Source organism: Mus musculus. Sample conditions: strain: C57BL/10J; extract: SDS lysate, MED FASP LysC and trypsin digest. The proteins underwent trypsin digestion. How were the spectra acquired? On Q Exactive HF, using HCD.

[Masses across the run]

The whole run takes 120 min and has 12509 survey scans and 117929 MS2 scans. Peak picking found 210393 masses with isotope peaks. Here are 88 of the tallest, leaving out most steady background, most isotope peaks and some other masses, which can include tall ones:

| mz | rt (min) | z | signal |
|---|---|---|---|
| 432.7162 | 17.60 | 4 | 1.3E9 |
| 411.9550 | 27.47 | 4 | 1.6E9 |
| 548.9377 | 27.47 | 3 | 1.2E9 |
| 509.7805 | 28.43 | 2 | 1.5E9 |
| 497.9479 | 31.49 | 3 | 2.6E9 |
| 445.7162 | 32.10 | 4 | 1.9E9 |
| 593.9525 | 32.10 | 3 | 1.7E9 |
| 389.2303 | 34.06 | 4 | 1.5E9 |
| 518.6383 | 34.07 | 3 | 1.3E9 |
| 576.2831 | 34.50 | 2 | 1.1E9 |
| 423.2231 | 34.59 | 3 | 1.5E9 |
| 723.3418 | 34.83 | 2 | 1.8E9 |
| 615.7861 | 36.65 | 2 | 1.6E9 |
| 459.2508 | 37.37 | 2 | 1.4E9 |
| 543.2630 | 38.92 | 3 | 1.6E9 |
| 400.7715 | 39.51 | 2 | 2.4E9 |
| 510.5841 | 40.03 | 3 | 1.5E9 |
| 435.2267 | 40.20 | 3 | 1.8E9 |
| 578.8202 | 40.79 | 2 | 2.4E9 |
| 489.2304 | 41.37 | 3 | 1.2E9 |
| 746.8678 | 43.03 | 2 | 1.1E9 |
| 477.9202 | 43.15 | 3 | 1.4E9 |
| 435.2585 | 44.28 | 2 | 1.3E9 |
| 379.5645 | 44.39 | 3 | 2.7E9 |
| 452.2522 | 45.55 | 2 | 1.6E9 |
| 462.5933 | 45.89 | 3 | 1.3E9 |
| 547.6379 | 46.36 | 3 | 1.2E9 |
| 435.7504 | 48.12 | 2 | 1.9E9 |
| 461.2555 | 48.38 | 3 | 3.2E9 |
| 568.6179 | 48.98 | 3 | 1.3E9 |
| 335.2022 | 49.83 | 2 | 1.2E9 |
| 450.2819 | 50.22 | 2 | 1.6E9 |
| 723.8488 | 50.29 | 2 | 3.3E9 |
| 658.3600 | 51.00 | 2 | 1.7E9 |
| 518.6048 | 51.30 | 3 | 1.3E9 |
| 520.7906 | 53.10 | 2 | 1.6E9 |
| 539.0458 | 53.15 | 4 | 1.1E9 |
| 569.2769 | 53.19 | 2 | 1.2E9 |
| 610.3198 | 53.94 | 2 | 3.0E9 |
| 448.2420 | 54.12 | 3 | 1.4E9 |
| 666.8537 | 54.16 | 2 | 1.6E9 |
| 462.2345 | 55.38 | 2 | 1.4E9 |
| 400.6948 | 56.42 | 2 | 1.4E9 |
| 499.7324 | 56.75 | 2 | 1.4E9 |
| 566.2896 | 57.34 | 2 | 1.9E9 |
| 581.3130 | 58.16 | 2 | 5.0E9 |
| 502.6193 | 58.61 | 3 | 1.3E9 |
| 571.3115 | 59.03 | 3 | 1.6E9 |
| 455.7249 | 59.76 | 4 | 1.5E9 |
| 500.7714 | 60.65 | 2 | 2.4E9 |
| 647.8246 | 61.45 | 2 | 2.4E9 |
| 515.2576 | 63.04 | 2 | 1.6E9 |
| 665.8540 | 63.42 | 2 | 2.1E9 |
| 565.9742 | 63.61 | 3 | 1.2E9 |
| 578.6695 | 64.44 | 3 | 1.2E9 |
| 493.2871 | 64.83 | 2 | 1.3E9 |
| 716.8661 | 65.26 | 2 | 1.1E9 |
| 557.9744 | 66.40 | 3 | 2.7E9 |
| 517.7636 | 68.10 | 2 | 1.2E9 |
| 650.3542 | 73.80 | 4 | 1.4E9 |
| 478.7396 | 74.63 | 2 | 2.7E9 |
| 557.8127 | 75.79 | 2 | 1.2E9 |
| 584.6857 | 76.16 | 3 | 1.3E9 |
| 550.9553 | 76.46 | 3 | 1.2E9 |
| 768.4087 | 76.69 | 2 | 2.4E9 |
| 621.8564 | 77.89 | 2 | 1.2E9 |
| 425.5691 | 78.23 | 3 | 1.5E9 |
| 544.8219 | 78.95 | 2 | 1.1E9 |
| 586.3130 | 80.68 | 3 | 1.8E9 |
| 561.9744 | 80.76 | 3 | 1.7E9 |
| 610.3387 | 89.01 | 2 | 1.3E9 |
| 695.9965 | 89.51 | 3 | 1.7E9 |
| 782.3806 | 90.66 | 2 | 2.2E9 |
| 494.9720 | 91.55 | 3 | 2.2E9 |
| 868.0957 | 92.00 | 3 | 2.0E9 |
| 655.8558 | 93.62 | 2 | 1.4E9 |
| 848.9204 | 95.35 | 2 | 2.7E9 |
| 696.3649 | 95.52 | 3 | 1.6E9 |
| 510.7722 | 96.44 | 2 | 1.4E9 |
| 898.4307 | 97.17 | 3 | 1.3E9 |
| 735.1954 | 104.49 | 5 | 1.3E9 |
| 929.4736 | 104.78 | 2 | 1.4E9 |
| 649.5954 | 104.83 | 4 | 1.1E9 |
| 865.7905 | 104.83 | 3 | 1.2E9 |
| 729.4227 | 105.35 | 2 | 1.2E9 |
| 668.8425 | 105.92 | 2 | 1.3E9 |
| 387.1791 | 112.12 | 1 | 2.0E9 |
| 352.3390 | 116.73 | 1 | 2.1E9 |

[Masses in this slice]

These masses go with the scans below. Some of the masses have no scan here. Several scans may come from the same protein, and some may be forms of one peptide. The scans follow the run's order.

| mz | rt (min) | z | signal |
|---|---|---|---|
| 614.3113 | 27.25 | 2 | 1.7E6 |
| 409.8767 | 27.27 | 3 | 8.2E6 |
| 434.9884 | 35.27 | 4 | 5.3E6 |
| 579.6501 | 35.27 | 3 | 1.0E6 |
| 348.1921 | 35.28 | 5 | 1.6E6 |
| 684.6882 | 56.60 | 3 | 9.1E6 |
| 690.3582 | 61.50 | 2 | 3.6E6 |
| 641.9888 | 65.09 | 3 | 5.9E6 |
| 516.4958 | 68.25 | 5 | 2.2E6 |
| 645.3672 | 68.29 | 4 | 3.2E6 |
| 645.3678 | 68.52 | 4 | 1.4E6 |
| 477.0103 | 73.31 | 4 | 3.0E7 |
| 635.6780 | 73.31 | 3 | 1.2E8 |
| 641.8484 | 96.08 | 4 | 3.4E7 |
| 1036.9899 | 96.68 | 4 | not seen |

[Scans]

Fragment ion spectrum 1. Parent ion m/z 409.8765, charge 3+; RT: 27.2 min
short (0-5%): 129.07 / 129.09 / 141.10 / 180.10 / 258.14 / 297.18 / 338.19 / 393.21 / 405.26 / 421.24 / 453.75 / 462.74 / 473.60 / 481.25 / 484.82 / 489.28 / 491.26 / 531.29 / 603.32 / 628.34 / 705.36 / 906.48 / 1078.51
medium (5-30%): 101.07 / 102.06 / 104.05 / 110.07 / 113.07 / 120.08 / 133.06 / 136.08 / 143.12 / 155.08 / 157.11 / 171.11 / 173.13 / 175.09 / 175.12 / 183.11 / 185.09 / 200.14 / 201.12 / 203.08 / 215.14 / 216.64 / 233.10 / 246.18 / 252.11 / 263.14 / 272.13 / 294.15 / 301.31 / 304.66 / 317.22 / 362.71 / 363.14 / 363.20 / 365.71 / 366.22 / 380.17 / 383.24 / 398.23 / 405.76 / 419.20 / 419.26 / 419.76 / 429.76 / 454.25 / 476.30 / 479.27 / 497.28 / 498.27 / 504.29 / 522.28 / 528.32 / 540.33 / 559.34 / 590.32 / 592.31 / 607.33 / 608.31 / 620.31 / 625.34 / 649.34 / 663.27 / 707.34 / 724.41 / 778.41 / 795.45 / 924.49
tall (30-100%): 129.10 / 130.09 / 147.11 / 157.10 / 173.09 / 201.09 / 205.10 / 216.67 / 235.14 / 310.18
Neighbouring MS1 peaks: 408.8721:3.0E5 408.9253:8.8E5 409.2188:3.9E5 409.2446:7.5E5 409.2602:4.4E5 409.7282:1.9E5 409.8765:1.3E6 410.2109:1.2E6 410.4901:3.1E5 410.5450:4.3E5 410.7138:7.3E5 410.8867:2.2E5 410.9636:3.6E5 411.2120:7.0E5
Explained peaks: 147.11 y1 | 246.18 y2 | 383.24 y3 | 497.28 y4 | 625.34 y5 | 724.41 y6 | 362.71 y6^2 | 795.45 y7 | 398.23 y7^2 | 924.49 y8 | 462.74 y8^2 | 233.10 b2 | 129.10 y1-H2O | 130.09 y1-NH3 | 366.22 y3-NH3 | 479.27 y4-H2O | 608.31 y5-NH3 | 304.66 y5-NH3^2 | 906.48 y8-H2O | 453.75 y8-H2O^2 | 205.10 a2 | 272.13 int AEA | 380.17 int QNH | 101.07 Q immonium | 102.06 E immonium | 104.05 M immonium | 110.07 H immonium
Rank 1: TMAEAVQNHVK, 99%

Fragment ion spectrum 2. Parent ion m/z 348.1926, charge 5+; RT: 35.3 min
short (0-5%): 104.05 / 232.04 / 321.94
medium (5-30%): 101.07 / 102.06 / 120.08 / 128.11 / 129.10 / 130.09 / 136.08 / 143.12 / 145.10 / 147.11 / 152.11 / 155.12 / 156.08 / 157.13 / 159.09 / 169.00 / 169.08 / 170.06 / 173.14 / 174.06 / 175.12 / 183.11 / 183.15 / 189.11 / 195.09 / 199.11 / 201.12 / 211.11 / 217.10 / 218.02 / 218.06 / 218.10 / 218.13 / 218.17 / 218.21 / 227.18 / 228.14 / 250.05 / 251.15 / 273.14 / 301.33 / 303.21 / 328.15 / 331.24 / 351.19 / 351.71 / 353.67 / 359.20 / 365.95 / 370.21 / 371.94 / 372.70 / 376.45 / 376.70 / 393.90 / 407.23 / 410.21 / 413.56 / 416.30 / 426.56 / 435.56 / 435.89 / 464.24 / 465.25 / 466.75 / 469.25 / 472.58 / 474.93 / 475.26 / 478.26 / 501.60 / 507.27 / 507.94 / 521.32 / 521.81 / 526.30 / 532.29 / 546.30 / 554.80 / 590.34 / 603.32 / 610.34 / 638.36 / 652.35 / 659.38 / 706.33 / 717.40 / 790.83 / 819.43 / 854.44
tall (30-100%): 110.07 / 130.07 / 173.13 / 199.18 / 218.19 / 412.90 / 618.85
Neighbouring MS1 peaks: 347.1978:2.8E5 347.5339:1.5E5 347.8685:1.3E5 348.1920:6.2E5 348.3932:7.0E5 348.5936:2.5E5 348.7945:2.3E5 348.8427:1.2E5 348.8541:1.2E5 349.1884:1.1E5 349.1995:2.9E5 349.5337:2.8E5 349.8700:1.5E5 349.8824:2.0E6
Explained peaks: 147.11 y1 | 303.21 y2 | 152.11 y2^2 | 546.30 y4 | 659.38 y5 | 521.81 y8^2 | 590.34 y9^2 | 393.90 y9^3 | 618.85 y10^2 | 412.90 y10^3 | 474.93 y11^3 | 201.12 b2 | 129.10 y1-H2O | 130.09 y1-NH3 | 610.34 y10-NH3^2 | 183.11 b2-H2O | 466.75 b8-H2O^2 | 173.13 a2 | 370.21 int QLQ | 101.07 Q immonium | 110.07 H immonium | 159.09 W immonium | 475.26 y11^3 13C
Rank 1: SLNWGHRVQLQDRK, 99%

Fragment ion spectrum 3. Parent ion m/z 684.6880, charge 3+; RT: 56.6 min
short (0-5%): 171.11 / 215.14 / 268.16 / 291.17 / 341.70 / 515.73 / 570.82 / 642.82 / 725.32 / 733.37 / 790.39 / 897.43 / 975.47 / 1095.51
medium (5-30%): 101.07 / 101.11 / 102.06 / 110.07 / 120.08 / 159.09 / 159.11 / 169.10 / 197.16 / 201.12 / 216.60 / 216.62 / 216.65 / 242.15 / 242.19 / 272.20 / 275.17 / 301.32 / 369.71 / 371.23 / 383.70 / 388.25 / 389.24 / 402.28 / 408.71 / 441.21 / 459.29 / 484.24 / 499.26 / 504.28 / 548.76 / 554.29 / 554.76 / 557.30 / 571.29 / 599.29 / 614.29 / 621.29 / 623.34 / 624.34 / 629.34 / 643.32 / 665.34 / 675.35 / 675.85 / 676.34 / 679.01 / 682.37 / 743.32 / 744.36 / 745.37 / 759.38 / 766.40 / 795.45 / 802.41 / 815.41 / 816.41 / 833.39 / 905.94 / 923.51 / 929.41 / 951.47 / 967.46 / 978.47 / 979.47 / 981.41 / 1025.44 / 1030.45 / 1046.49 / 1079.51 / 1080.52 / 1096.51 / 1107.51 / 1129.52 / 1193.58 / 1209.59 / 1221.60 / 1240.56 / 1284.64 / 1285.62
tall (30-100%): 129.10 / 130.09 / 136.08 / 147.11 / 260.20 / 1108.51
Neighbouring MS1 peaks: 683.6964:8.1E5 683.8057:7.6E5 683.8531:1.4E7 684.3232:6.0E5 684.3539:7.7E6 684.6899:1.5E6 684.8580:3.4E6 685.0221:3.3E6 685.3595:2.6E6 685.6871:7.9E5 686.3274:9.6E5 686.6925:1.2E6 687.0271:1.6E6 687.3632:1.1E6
Explained peaks: 147.11 y1 | 291.17 y3 | 499.26 y5 | 614.29 y6 | 743.32 y7 | 929.41 y8 | 1030.45 y9 | 515.73 y9^2 | 1129.52 y10 | 905.94 y16^2 | 242.19 b2 | 341.70 b6^2 | 129.10 y1-H2O | 130.09 y1-NH3 | 725.32 y7-H2O | 1240.56 y11-NH3 | 897.43 y16-NH3^2 | 389.24 b7-H2O^2 | 101.11 a1 | 679.01 prec-NH3^3 | 441.21 int PTNQ | 554.29 int PTNQL | 101.07 Q immonium | 102.06 E immonium | 110.07 H immonium | 159.09 W immonium
Rank 1: KLPTNQLQVTWEDHASGK, 99%

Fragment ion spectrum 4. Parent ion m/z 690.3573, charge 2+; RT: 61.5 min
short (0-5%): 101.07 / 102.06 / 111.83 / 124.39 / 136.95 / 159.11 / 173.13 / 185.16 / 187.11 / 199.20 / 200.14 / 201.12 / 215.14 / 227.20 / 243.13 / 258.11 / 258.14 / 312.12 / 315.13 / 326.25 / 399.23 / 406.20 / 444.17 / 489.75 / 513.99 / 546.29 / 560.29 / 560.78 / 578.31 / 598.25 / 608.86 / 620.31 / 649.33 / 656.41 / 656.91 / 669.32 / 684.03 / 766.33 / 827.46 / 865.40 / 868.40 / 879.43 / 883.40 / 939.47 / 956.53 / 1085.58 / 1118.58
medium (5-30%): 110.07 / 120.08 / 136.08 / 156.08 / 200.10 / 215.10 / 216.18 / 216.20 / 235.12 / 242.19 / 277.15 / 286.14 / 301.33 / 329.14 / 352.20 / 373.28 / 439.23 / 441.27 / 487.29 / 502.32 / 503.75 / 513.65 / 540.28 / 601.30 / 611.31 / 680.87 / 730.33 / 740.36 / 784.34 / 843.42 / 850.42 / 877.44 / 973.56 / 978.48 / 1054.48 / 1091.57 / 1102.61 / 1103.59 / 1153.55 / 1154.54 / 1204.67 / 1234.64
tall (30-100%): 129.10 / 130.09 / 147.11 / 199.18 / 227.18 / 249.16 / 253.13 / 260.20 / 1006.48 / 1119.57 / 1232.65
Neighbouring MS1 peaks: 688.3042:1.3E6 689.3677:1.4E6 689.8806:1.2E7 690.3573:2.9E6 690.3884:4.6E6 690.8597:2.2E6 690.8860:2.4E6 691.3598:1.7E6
Explained peaks: 156.08 y1 | 253.13 y2 | 352.20 y3 | 439.23 y4 | 540.28 y5 | 611.31 y6 | 740.36 y7 | 868.40 y8 | 939.47 y9 | 1054.48 y10 | 1153.55 y11 | 227.18 b2 | 326.25 b3 | 441.27 b4 | 235.12 y2-H2O | 850.42 y8-H2O | 199.18 a2 | 286.14 int VDA | 315.13 int DAQ | 329.14 int AQE | 399.23 int IVDA | 444.17 int DAQE | 101.07 Q immonium | 102.06 E immonium | 110.07 H immonium
Rank 1: IIVDAQEATSVPH, 90%

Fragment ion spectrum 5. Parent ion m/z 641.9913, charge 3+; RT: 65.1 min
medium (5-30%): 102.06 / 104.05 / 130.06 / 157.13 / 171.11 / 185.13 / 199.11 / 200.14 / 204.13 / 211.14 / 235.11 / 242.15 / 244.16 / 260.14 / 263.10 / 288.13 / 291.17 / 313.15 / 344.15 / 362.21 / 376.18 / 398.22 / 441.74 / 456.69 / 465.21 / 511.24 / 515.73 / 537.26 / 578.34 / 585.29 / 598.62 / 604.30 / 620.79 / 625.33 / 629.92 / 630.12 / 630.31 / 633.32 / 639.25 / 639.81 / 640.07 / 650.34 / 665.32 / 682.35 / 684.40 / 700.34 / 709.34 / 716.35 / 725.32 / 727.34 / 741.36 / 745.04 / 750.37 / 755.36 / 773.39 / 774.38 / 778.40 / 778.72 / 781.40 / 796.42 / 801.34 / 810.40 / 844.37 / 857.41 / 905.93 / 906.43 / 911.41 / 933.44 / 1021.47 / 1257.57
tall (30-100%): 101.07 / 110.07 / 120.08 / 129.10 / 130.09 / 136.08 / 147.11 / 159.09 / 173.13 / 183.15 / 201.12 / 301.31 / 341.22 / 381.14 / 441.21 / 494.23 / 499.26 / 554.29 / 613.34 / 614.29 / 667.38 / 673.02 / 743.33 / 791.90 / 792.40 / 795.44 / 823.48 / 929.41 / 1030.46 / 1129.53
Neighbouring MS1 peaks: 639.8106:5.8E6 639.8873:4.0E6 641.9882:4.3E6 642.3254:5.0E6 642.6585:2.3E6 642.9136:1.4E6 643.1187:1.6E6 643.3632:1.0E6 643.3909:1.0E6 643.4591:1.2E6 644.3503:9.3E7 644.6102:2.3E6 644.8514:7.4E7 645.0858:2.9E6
Against scan 3, this peptide measures about 128.09 Da lighter. Recurring here: that scan's y5, y6, y7, y8, y9, y9^2, y10 and y16^2.
Explained peaks: 147.11 y1 | 204.13 y2 | 291.17 y3 | 362.21 y4 | 499.26 y5 | 614.29 y6 | 743.33 y7 | 929.41 y8 | 465.21 y8^2 | 1030.46 y9 | 515.73 y9^2 | 1129.53 y10 | 1257.57 y11 | 857.41 y15^2 | 905.93 y16^2 | 211.14 b2 | 554.29 b5 | 667.38 b6 | 795.44 b7 | 129.10 y1-H2O | 130.09 y1-NH3 | 725.32 y7-H2O | 911.41 y8-H2O | 456.69 y8-NH3^2 | 620.79 y11-NH3^2 | 741.36 y13-NH3^2 | 537.26 b5-NH3 | 650.34 b6-NH3 | 778.40 b7-NH3 | 183.15 a2 | 171.11 int PT-CO | 173.13 int VT-CO | 199.11 int PT | 201.12 int VT | 242.15 int QL | 260.14 int TW-CO | 288.13 int TW | 313.15 int PTN | 341.22 int LQV | 344.15 int TNQ | 441.21 int PTNQ | 682.35 int PTNQLQ | 101.07 Q immonium | 102.06 E immonium | 110.07 H immonium | 159.09 W immonium | 906.43 y16^2 13C
Rank 1: LPTNQLQVTWEDHASGK, 99%

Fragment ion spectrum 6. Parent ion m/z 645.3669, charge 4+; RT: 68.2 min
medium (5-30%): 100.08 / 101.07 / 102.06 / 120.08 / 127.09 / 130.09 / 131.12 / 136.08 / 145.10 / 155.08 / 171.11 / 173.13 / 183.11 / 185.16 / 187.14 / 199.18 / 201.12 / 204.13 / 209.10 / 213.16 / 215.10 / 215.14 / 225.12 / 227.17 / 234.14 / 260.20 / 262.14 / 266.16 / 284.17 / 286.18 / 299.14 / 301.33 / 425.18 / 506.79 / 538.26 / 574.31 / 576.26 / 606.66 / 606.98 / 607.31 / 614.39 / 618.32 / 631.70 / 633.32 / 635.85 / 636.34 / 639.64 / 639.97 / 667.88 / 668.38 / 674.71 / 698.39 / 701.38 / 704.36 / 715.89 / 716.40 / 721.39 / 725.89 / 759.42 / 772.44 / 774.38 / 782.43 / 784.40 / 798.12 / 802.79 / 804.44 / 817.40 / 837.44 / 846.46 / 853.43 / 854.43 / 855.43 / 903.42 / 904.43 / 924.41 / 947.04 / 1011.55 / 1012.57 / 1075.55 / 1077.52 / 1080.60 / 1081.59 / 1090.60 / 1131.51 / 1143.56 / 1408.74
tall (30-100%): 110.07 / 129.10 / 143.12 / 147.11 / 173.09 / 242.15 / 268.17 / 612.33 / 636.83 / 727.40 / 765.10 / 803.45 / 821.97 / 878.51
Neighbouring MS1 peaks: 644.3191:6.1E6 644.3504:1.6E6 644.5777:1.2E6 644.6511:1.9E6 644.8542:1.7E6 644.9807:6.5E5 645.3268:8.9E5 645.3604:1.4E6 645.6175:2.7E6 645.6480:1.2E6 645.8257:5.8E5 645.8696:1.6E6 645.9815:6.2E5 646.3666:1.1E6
Explained peaks: 147.11 y1 | 715.89 y13^2 | 772.44 y14^2 | 821.97 y15^2 | 878.51 y16^2 | 947.04 y17^2 | 631.70 y17^3 | 1011.55 y18^2 | 674.71 y18^3 | 698.39 y19^3 | 1090.60 y20^2 | 727.40 y20^3 | 765.10 y21^3 | 802.79 y22^3 | 173.09 b2 | 286.18 b3 | 129.10 y1-H2O | 130.09 y1-NH3 | 1081.59 y20-H2O^2 | 155.08 b2-H2O | 268.17 b3-H2O | 145.10 a2 | 425.18 int SAEH | 101.07 Q immonium | 102.06 E immonium | 110.07 H immonium | 136.08 Y immonium
Rank 1: ATLLSAEHIVIATGGRPRYPTQVK, 90%

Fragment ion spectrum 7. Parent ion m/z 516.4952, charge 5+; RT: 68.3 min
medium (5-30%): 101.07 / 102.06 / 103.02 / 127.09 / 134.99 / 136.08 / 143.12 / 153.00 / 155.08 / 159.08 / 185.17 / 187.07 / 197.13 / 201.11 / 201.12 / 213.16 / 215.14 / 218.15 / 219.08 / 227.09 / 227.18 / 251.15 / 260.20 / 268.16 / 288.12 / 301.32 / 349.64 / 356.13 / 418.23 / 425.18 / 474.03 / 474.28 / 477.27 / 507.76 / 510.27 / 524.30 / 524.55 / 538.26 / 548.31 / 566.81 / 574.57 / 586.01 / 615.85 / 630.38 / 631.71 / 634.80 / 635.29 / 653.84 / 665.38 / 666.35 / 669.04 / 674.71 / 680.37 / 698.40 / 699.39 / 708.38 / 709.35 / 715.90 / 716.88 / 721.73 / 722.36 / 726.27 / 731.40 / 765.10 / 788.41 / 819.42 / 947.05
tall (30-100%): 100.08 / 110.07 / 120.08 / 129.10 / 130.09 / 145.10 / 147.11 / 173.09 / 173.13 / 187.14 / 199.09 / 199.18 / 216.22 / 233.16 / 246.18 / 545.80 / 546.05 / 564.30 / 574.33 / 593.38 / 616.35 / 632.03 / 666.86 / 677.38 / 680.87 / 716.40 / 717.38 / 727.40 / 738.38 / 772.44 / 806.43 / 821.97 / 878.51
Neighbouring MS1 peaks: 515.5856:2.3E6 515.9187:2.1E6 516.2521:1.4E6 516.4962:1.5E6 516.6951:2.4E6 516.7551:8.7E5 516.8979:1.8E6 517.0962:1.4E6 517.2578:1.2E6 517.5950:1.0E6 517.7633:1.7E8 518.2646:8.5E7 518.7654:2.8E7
Same neutral mass as scan 6, in a different charge state and at about the same time. The peaks in common include that scan's y15^2, y16^2, y17^2, y17^3, y18^3, y19^3, y20^3 and y21^3.
Explained peaks: 147.11 y1 | 246.18 y2 | 680.37 y12^2 | 715.90 y13^2 | 772.44 y14^2 | 821.97 y15^2 | 548.31 y15^3 | 878.51 y16^2 | 586.01 y16^3 | 947.05 y17^2 | 631.71 y17^3 | 674.71 y18^3 | 698.40 y19^3 | 727.40 y20^3 | 765.10 y21^3 | 173.09 b2 | 129.10 y1-H2O | 130.09 y1-NH3 | 155.08 b2-H2O | 268.16 b3-H2O | 145.10 a2 | 288.12 int SAE | 425.18 int SAEH | 101.07 Q immonium | 102.06 E immonium | 110.07 H immonium | 136.08 Y immonium | 716.40 y13^2 13C
Rank 1: ATLLSAEHIVIATGGRPRYPTQVK, 99%

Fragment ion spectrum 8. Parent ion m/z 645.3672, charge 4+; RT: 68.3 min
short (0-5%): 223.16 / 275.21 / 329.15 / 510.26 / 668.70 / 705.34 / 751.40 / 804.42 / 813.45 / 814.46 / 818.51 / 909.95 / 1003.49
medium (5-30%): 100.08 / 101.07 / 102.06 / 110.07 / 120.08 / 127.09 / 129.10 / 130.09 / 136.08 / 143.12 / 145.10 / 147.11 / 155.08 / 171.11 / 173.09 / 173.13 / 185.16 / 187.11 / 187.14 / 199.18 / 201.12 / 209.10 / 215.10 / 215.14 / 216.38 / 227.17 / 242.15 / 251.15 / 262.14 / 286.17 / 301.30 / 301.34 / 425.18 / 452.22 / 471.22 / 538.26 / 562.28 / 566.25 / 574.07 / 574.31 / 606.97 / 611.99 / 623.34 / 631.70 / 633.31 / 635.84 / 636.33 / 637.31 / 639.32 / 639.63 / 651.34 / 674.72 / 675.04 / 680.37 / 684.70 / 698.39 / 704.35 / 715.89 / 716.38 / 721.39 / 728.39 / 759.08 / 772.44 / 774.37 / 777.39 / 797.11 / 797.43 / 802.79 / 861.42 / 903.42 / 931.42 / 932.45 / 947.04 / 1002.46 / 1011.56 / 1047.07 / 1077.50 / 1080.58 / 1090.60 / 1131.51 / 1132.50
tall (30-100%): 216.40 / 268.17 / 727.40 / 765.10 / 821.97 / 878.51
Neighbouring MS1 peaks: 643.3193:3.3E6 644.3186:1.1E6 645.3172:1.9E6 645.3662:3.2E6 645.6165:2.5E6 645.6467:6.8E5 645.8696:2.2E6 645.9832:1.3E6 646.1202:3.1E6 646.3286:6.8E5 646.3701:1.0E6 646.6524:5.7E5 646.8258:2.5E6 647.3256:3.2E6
Same neutral mass as scan 7, at another charge and at about the same time. The peaks in common include scan 7's y15^2, y16^2, y17^2, y17^3, y18^3, y19^3, y20^3 and y21^3.
Explained peaks: 147.11 y1 | 680.37 y12^2 | 715.89 y13^2 | 772.44 y14^2 | 821.97 y15^2 | 878.51 y16^2 | 947.04 y17^2 | 631.70 y17^3 | 1011.56 y18^2 | 674.72 y18^3 | 1047.07 y19^2 | 698.39 y19^3 | 1090.60 y20^2 | 727.40 y20^3 | 765.10 y21^3 | 802.79 y22^3 | 173.09 b2 | 286.17 b3 | 129.10 y1-H2O | 130.09 y1-NH3 | 813.45 y15-NH3^2 | 155.08 b2-H2O | 268.17 b3-H2O | 145.10 a2 | 173.13 int LS-CO | 187.14 int TL-CO | 199.18 int LL-CO | 201.12 int LS | 215.14 int TL | 223.16 int HI-CO | 227.17 int LL | 251.15 int HI | 425.18 int SAEH | 101.07 Q immonium | 102.06 E immonium | 110.07 H immonium | 136.08 Y immonium
Rank 1: ATLLSAEHIVIATGGRPRYPTQVK, 99%

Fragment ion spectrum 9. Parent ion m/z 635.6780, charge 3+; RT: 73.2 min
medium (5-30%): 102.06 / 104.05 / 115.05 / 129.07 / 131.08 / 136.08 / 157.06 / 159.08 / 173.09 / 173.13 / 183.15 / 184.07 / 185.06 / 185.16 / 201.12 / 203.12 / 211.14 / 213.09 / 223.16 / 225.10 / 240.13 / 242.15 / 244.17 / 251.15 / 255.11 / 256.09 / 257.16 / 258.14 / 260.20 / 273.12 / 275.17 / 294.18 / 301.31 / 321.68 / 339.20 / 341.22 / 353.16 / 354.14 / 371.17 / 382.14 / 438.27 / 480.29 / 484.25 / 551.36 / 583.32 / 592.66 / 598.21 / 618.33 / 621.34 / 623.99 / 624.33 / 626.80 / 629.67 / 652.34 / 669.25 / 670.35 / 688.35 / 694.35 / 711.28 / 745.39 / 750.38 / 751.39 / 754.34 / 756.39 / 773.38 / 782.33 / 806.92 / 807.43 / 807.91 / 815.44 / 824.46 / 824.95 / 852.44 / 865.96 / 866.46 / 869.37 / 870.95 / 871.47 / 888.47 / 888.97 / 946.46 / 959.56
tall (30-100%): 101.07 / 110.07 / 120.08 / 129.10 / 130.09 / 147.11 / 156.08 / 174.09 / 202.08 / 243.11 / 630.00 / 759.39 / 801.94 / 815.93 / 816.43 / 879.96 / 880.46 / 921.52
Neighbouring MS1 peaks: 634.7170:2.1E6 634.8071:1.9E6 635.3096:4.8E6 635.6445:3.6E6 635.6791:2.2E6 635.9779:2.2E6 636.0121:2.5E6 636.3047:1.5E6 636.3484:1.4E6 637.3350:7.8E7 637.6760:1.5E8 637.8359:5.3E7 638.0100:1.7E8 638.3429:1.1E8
Explained peaks: 147.11 y1 | 275.17 y2 | 959.56 y9 | 480.29 y9^2 | 592.66 y16^3 | 670.35 b6 | 946.46 b8 | 688.35 b12^2 | 759.39 b14^2 | 815.93 b15^2 | 879.96 b16^2 | 129.10 y1-H2O | 130.09 y1-NH3 | 257.16 y2-H2O | 801.94 y14-NH3^2 | 652.34 b6-H2O | 750.38 b14-H2O^2 | 806.92 b15-H2O^2 | 870.95 b16-H2O^2 | 102.06 a1 | 159.08 a2 | 258.14 a3 | 629.67 prec-H2O^3 | 630.00 prec-NH3^3 | 101.07 Q immonium | 120.08 F immonium | 816.43 b15^2 13C | 880.46 b16^2 13C
Rank 1: EGVREVFETATRAALQK, 90%

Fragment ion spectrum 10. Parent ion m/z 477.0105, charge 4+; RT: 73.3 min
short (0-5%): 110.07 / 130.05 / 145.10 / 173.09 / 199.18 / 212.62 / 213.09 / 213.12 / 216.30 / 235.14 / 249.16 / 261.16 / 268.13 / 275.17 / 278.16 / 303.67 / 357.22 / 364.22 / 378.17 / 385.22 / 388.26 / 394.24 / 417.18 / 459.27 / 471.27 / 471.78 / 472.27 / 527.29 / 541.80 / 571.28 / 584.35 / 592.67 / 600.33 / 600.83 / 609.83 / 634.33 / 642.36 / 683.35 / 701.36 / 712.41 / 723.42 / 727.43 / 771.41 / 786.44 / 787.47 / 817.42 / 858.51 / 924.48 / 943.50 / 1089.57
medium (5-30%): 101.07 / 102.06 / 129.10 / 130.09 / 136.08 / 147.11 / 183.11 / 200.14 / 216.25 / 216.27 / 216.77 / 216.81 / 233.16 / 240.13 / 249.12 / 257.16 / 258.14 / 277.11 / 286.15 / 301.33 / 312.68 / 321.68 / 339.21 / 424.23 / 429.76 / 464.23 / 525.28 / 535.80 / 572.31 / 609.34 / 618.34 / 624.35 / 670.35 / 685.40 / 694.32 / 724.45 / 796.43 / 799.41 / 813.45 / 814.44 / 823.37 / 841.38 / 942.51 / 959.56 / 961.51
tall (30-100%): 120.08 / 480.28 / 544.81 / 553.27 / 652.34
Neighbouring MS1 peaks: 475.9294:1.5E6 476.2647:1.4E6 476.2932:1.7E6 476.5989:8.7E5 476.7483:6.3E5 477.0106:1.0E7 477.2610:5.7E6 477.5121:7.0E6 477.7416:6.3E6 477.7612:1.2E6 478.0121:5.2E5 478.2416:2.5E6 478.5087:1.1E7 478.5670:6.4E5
The same neutral mass as scan 9, at another charge and at about the same time. Recurring here: that scan's b6, y1, y2, y9, y9^2 and y16^3.
Explained peaks: 147.11 y1 | 275.17 y2 | 388.26 y3 | 787.47 y7 | 394.24 y7^2 | 858.51 y8 | 429.76 y8^2 | 959.56 y9 | 480.28 y9^2 | 544.81 y10^2 | 618.34 y11^2 | 592.67 y16^3 | 571.28 b5 | 670.35 b6 | 817.42 b7 | 129.10 y1-H2O | 130.09 y1-NH3 | 257.16 y2-H2O | 471.27 y9-H2O^2 | 471.78 y9-NH3^2 | 535.80 y10-H2O^2 | 609.34 y11-H2O^2 | 609.83 y11-NH3^2 | 268.13 b3-H2O | 424.23 b4-H2O | 212.62 b4-H2O^2 | 553.27 b5-H2O | 652.34 b6-H2O | 799.41 b7-H2O | 102.06 a1 | 258.14 a3 | 642.36 a6 | 145.10 int TA-CO | 173.09 int TA | 286.15 int RE | 378.17 int FET | 385.22 int VRE | 101.07 Q immonium | 120.08 F immonium
Rank 1: EGVREVFETATRAALQK, 99%

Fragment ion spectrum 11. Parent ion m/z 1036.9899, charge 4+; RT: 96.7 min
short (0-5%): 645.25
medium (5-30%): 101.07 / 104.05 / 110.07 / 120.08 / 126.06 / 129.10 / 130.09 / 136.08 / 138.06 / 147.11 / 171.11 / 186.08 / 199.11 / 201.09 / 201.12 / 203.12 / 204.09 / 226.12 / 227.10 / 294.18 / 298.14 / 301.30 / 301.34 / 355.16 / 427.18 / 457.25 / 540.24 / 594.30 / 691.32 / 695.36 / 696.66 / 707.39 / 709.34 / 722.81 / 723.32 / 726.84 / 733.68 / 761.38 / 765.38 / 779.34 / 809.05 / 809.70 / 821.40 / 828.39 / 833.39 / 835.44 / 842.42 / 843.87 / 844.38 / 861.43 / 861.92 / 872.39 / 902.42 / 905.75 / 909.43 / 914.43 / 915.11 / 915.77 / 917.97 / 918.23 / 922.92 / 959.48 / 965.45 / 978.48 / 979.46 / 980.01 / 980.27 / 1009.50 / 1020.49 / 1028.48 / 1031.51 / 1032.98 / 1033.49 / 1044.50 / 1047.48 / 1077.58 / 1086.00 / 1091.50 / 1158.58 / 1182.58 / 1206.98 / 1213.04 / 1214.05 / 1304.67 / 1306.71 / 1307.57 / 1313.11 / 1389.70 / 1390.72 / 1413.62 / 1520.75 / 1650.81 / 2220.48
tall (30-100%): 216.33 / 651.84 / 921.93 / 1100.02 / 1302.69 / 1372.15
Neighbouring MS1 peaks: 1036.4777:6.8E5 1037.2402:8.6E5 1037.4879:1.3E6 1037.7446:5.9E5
Explained peaks: 147.11 y1 | 294.18 y2 | 457.25 y3 | 594.30 y4 | 707.39 y5 | 835.44 y6 | 1077.58 y8 | 1302.69 y10 | 651.84 y10^2 | 1389.70 y11 | 695.36 y11^2 | 1520.75 y12 | 1033.49 y26^3 | 540.24 b5 | 1047.48 b9 | 1307.57 b11 | 722.81 b12^2 | 843.87 b14^2 | 872.39 b15^2 | 921.93 b16^2 | 978.48 b17^2 | 1100.02 b19^2 | 733.68 b19^3 | 1213.04 b21^2 | 809.05 b21^3 | 1313.11 b23^2 | 129.10 y1-H2O | 130.09 y1-NH3 | 965.45 y16-NH3^2 | 779.34 b7-H2O | 1091.50 b19-NH3^2 | 1413.62 b25-NH3^2 | 199.11 int PE-CO | 201.09 int EA | 201.12 int TV | 226.12 int QP | 227.10 int PE | 298.14 int PEA | 355.16 int QPE | 427.18 int PEAE | 101.07 Q immonium | 104.05 M immonium | 110.07 H immonium | 120.08 F immonium | 136.08 Y immonium
Rank 1: STVHDQEHIMEHLEGVIDQPEAEMSPQELQLHYFK, 99%

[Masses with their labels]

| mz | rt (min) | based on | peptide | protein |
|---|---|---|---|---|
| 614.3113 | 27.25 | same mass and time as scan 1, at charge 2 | TMAEAVQNHVK | Txnrd2 |
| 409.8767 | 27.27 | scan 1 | TMAEAVQNHVK | Txnrd2 |
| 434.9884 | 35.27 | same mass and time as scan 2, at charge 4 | SLNWGHRVQLQDRK | Txnrd2 |
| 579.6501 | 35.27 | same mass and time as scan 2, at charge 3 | SLNWGHRVQLQDRK | Txnrd2 |
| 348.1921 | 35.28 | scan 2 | SLNWGHRVQLQDRK | Txnrd2 |
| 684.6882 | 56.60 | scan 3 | KLPTNQLQVTWEDHASGK | Txnrd2 |
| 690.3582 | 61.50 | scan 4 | IIVDAQEATSVPH | Txnrd2 |
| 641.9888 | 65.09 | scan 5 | LPTNQLQVTWEDHASGK | Txnrd2 |
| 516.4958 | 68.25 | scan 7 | ATLLSAEHIVIATGGRPRYPTQVK | Txnrd2 |
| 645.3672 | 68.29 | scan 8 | ATLLSAEHIVIATGGRPRYPTQVK | Txnrd2 |
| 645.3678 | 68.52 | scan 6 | ATLLSAEHIVIATGGRPRYPTQVK | Txnrd2 |
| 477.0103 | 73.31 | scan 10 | EGVREVFETATRAALQK | Rhob |
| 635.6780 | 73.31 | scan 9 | EGVREVFETATRAALQK | Rhob |
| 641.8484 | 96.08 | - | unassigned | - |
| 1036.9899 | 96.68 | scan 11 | STVHDQEHIMEHLEGVIDQPEAEMSPQELQLHYFK | Mcfd2 |

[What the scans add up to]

- Scans 1, 2, 3, 4, 5, 6, 7 and 8: 6 peptides of Thioredoxin reductase 2, mitochondrial (Txnrd2, Q9JLT4). These scans cover residues 127-151, 176-199, 286-303 and 341-353 of its 524 residues.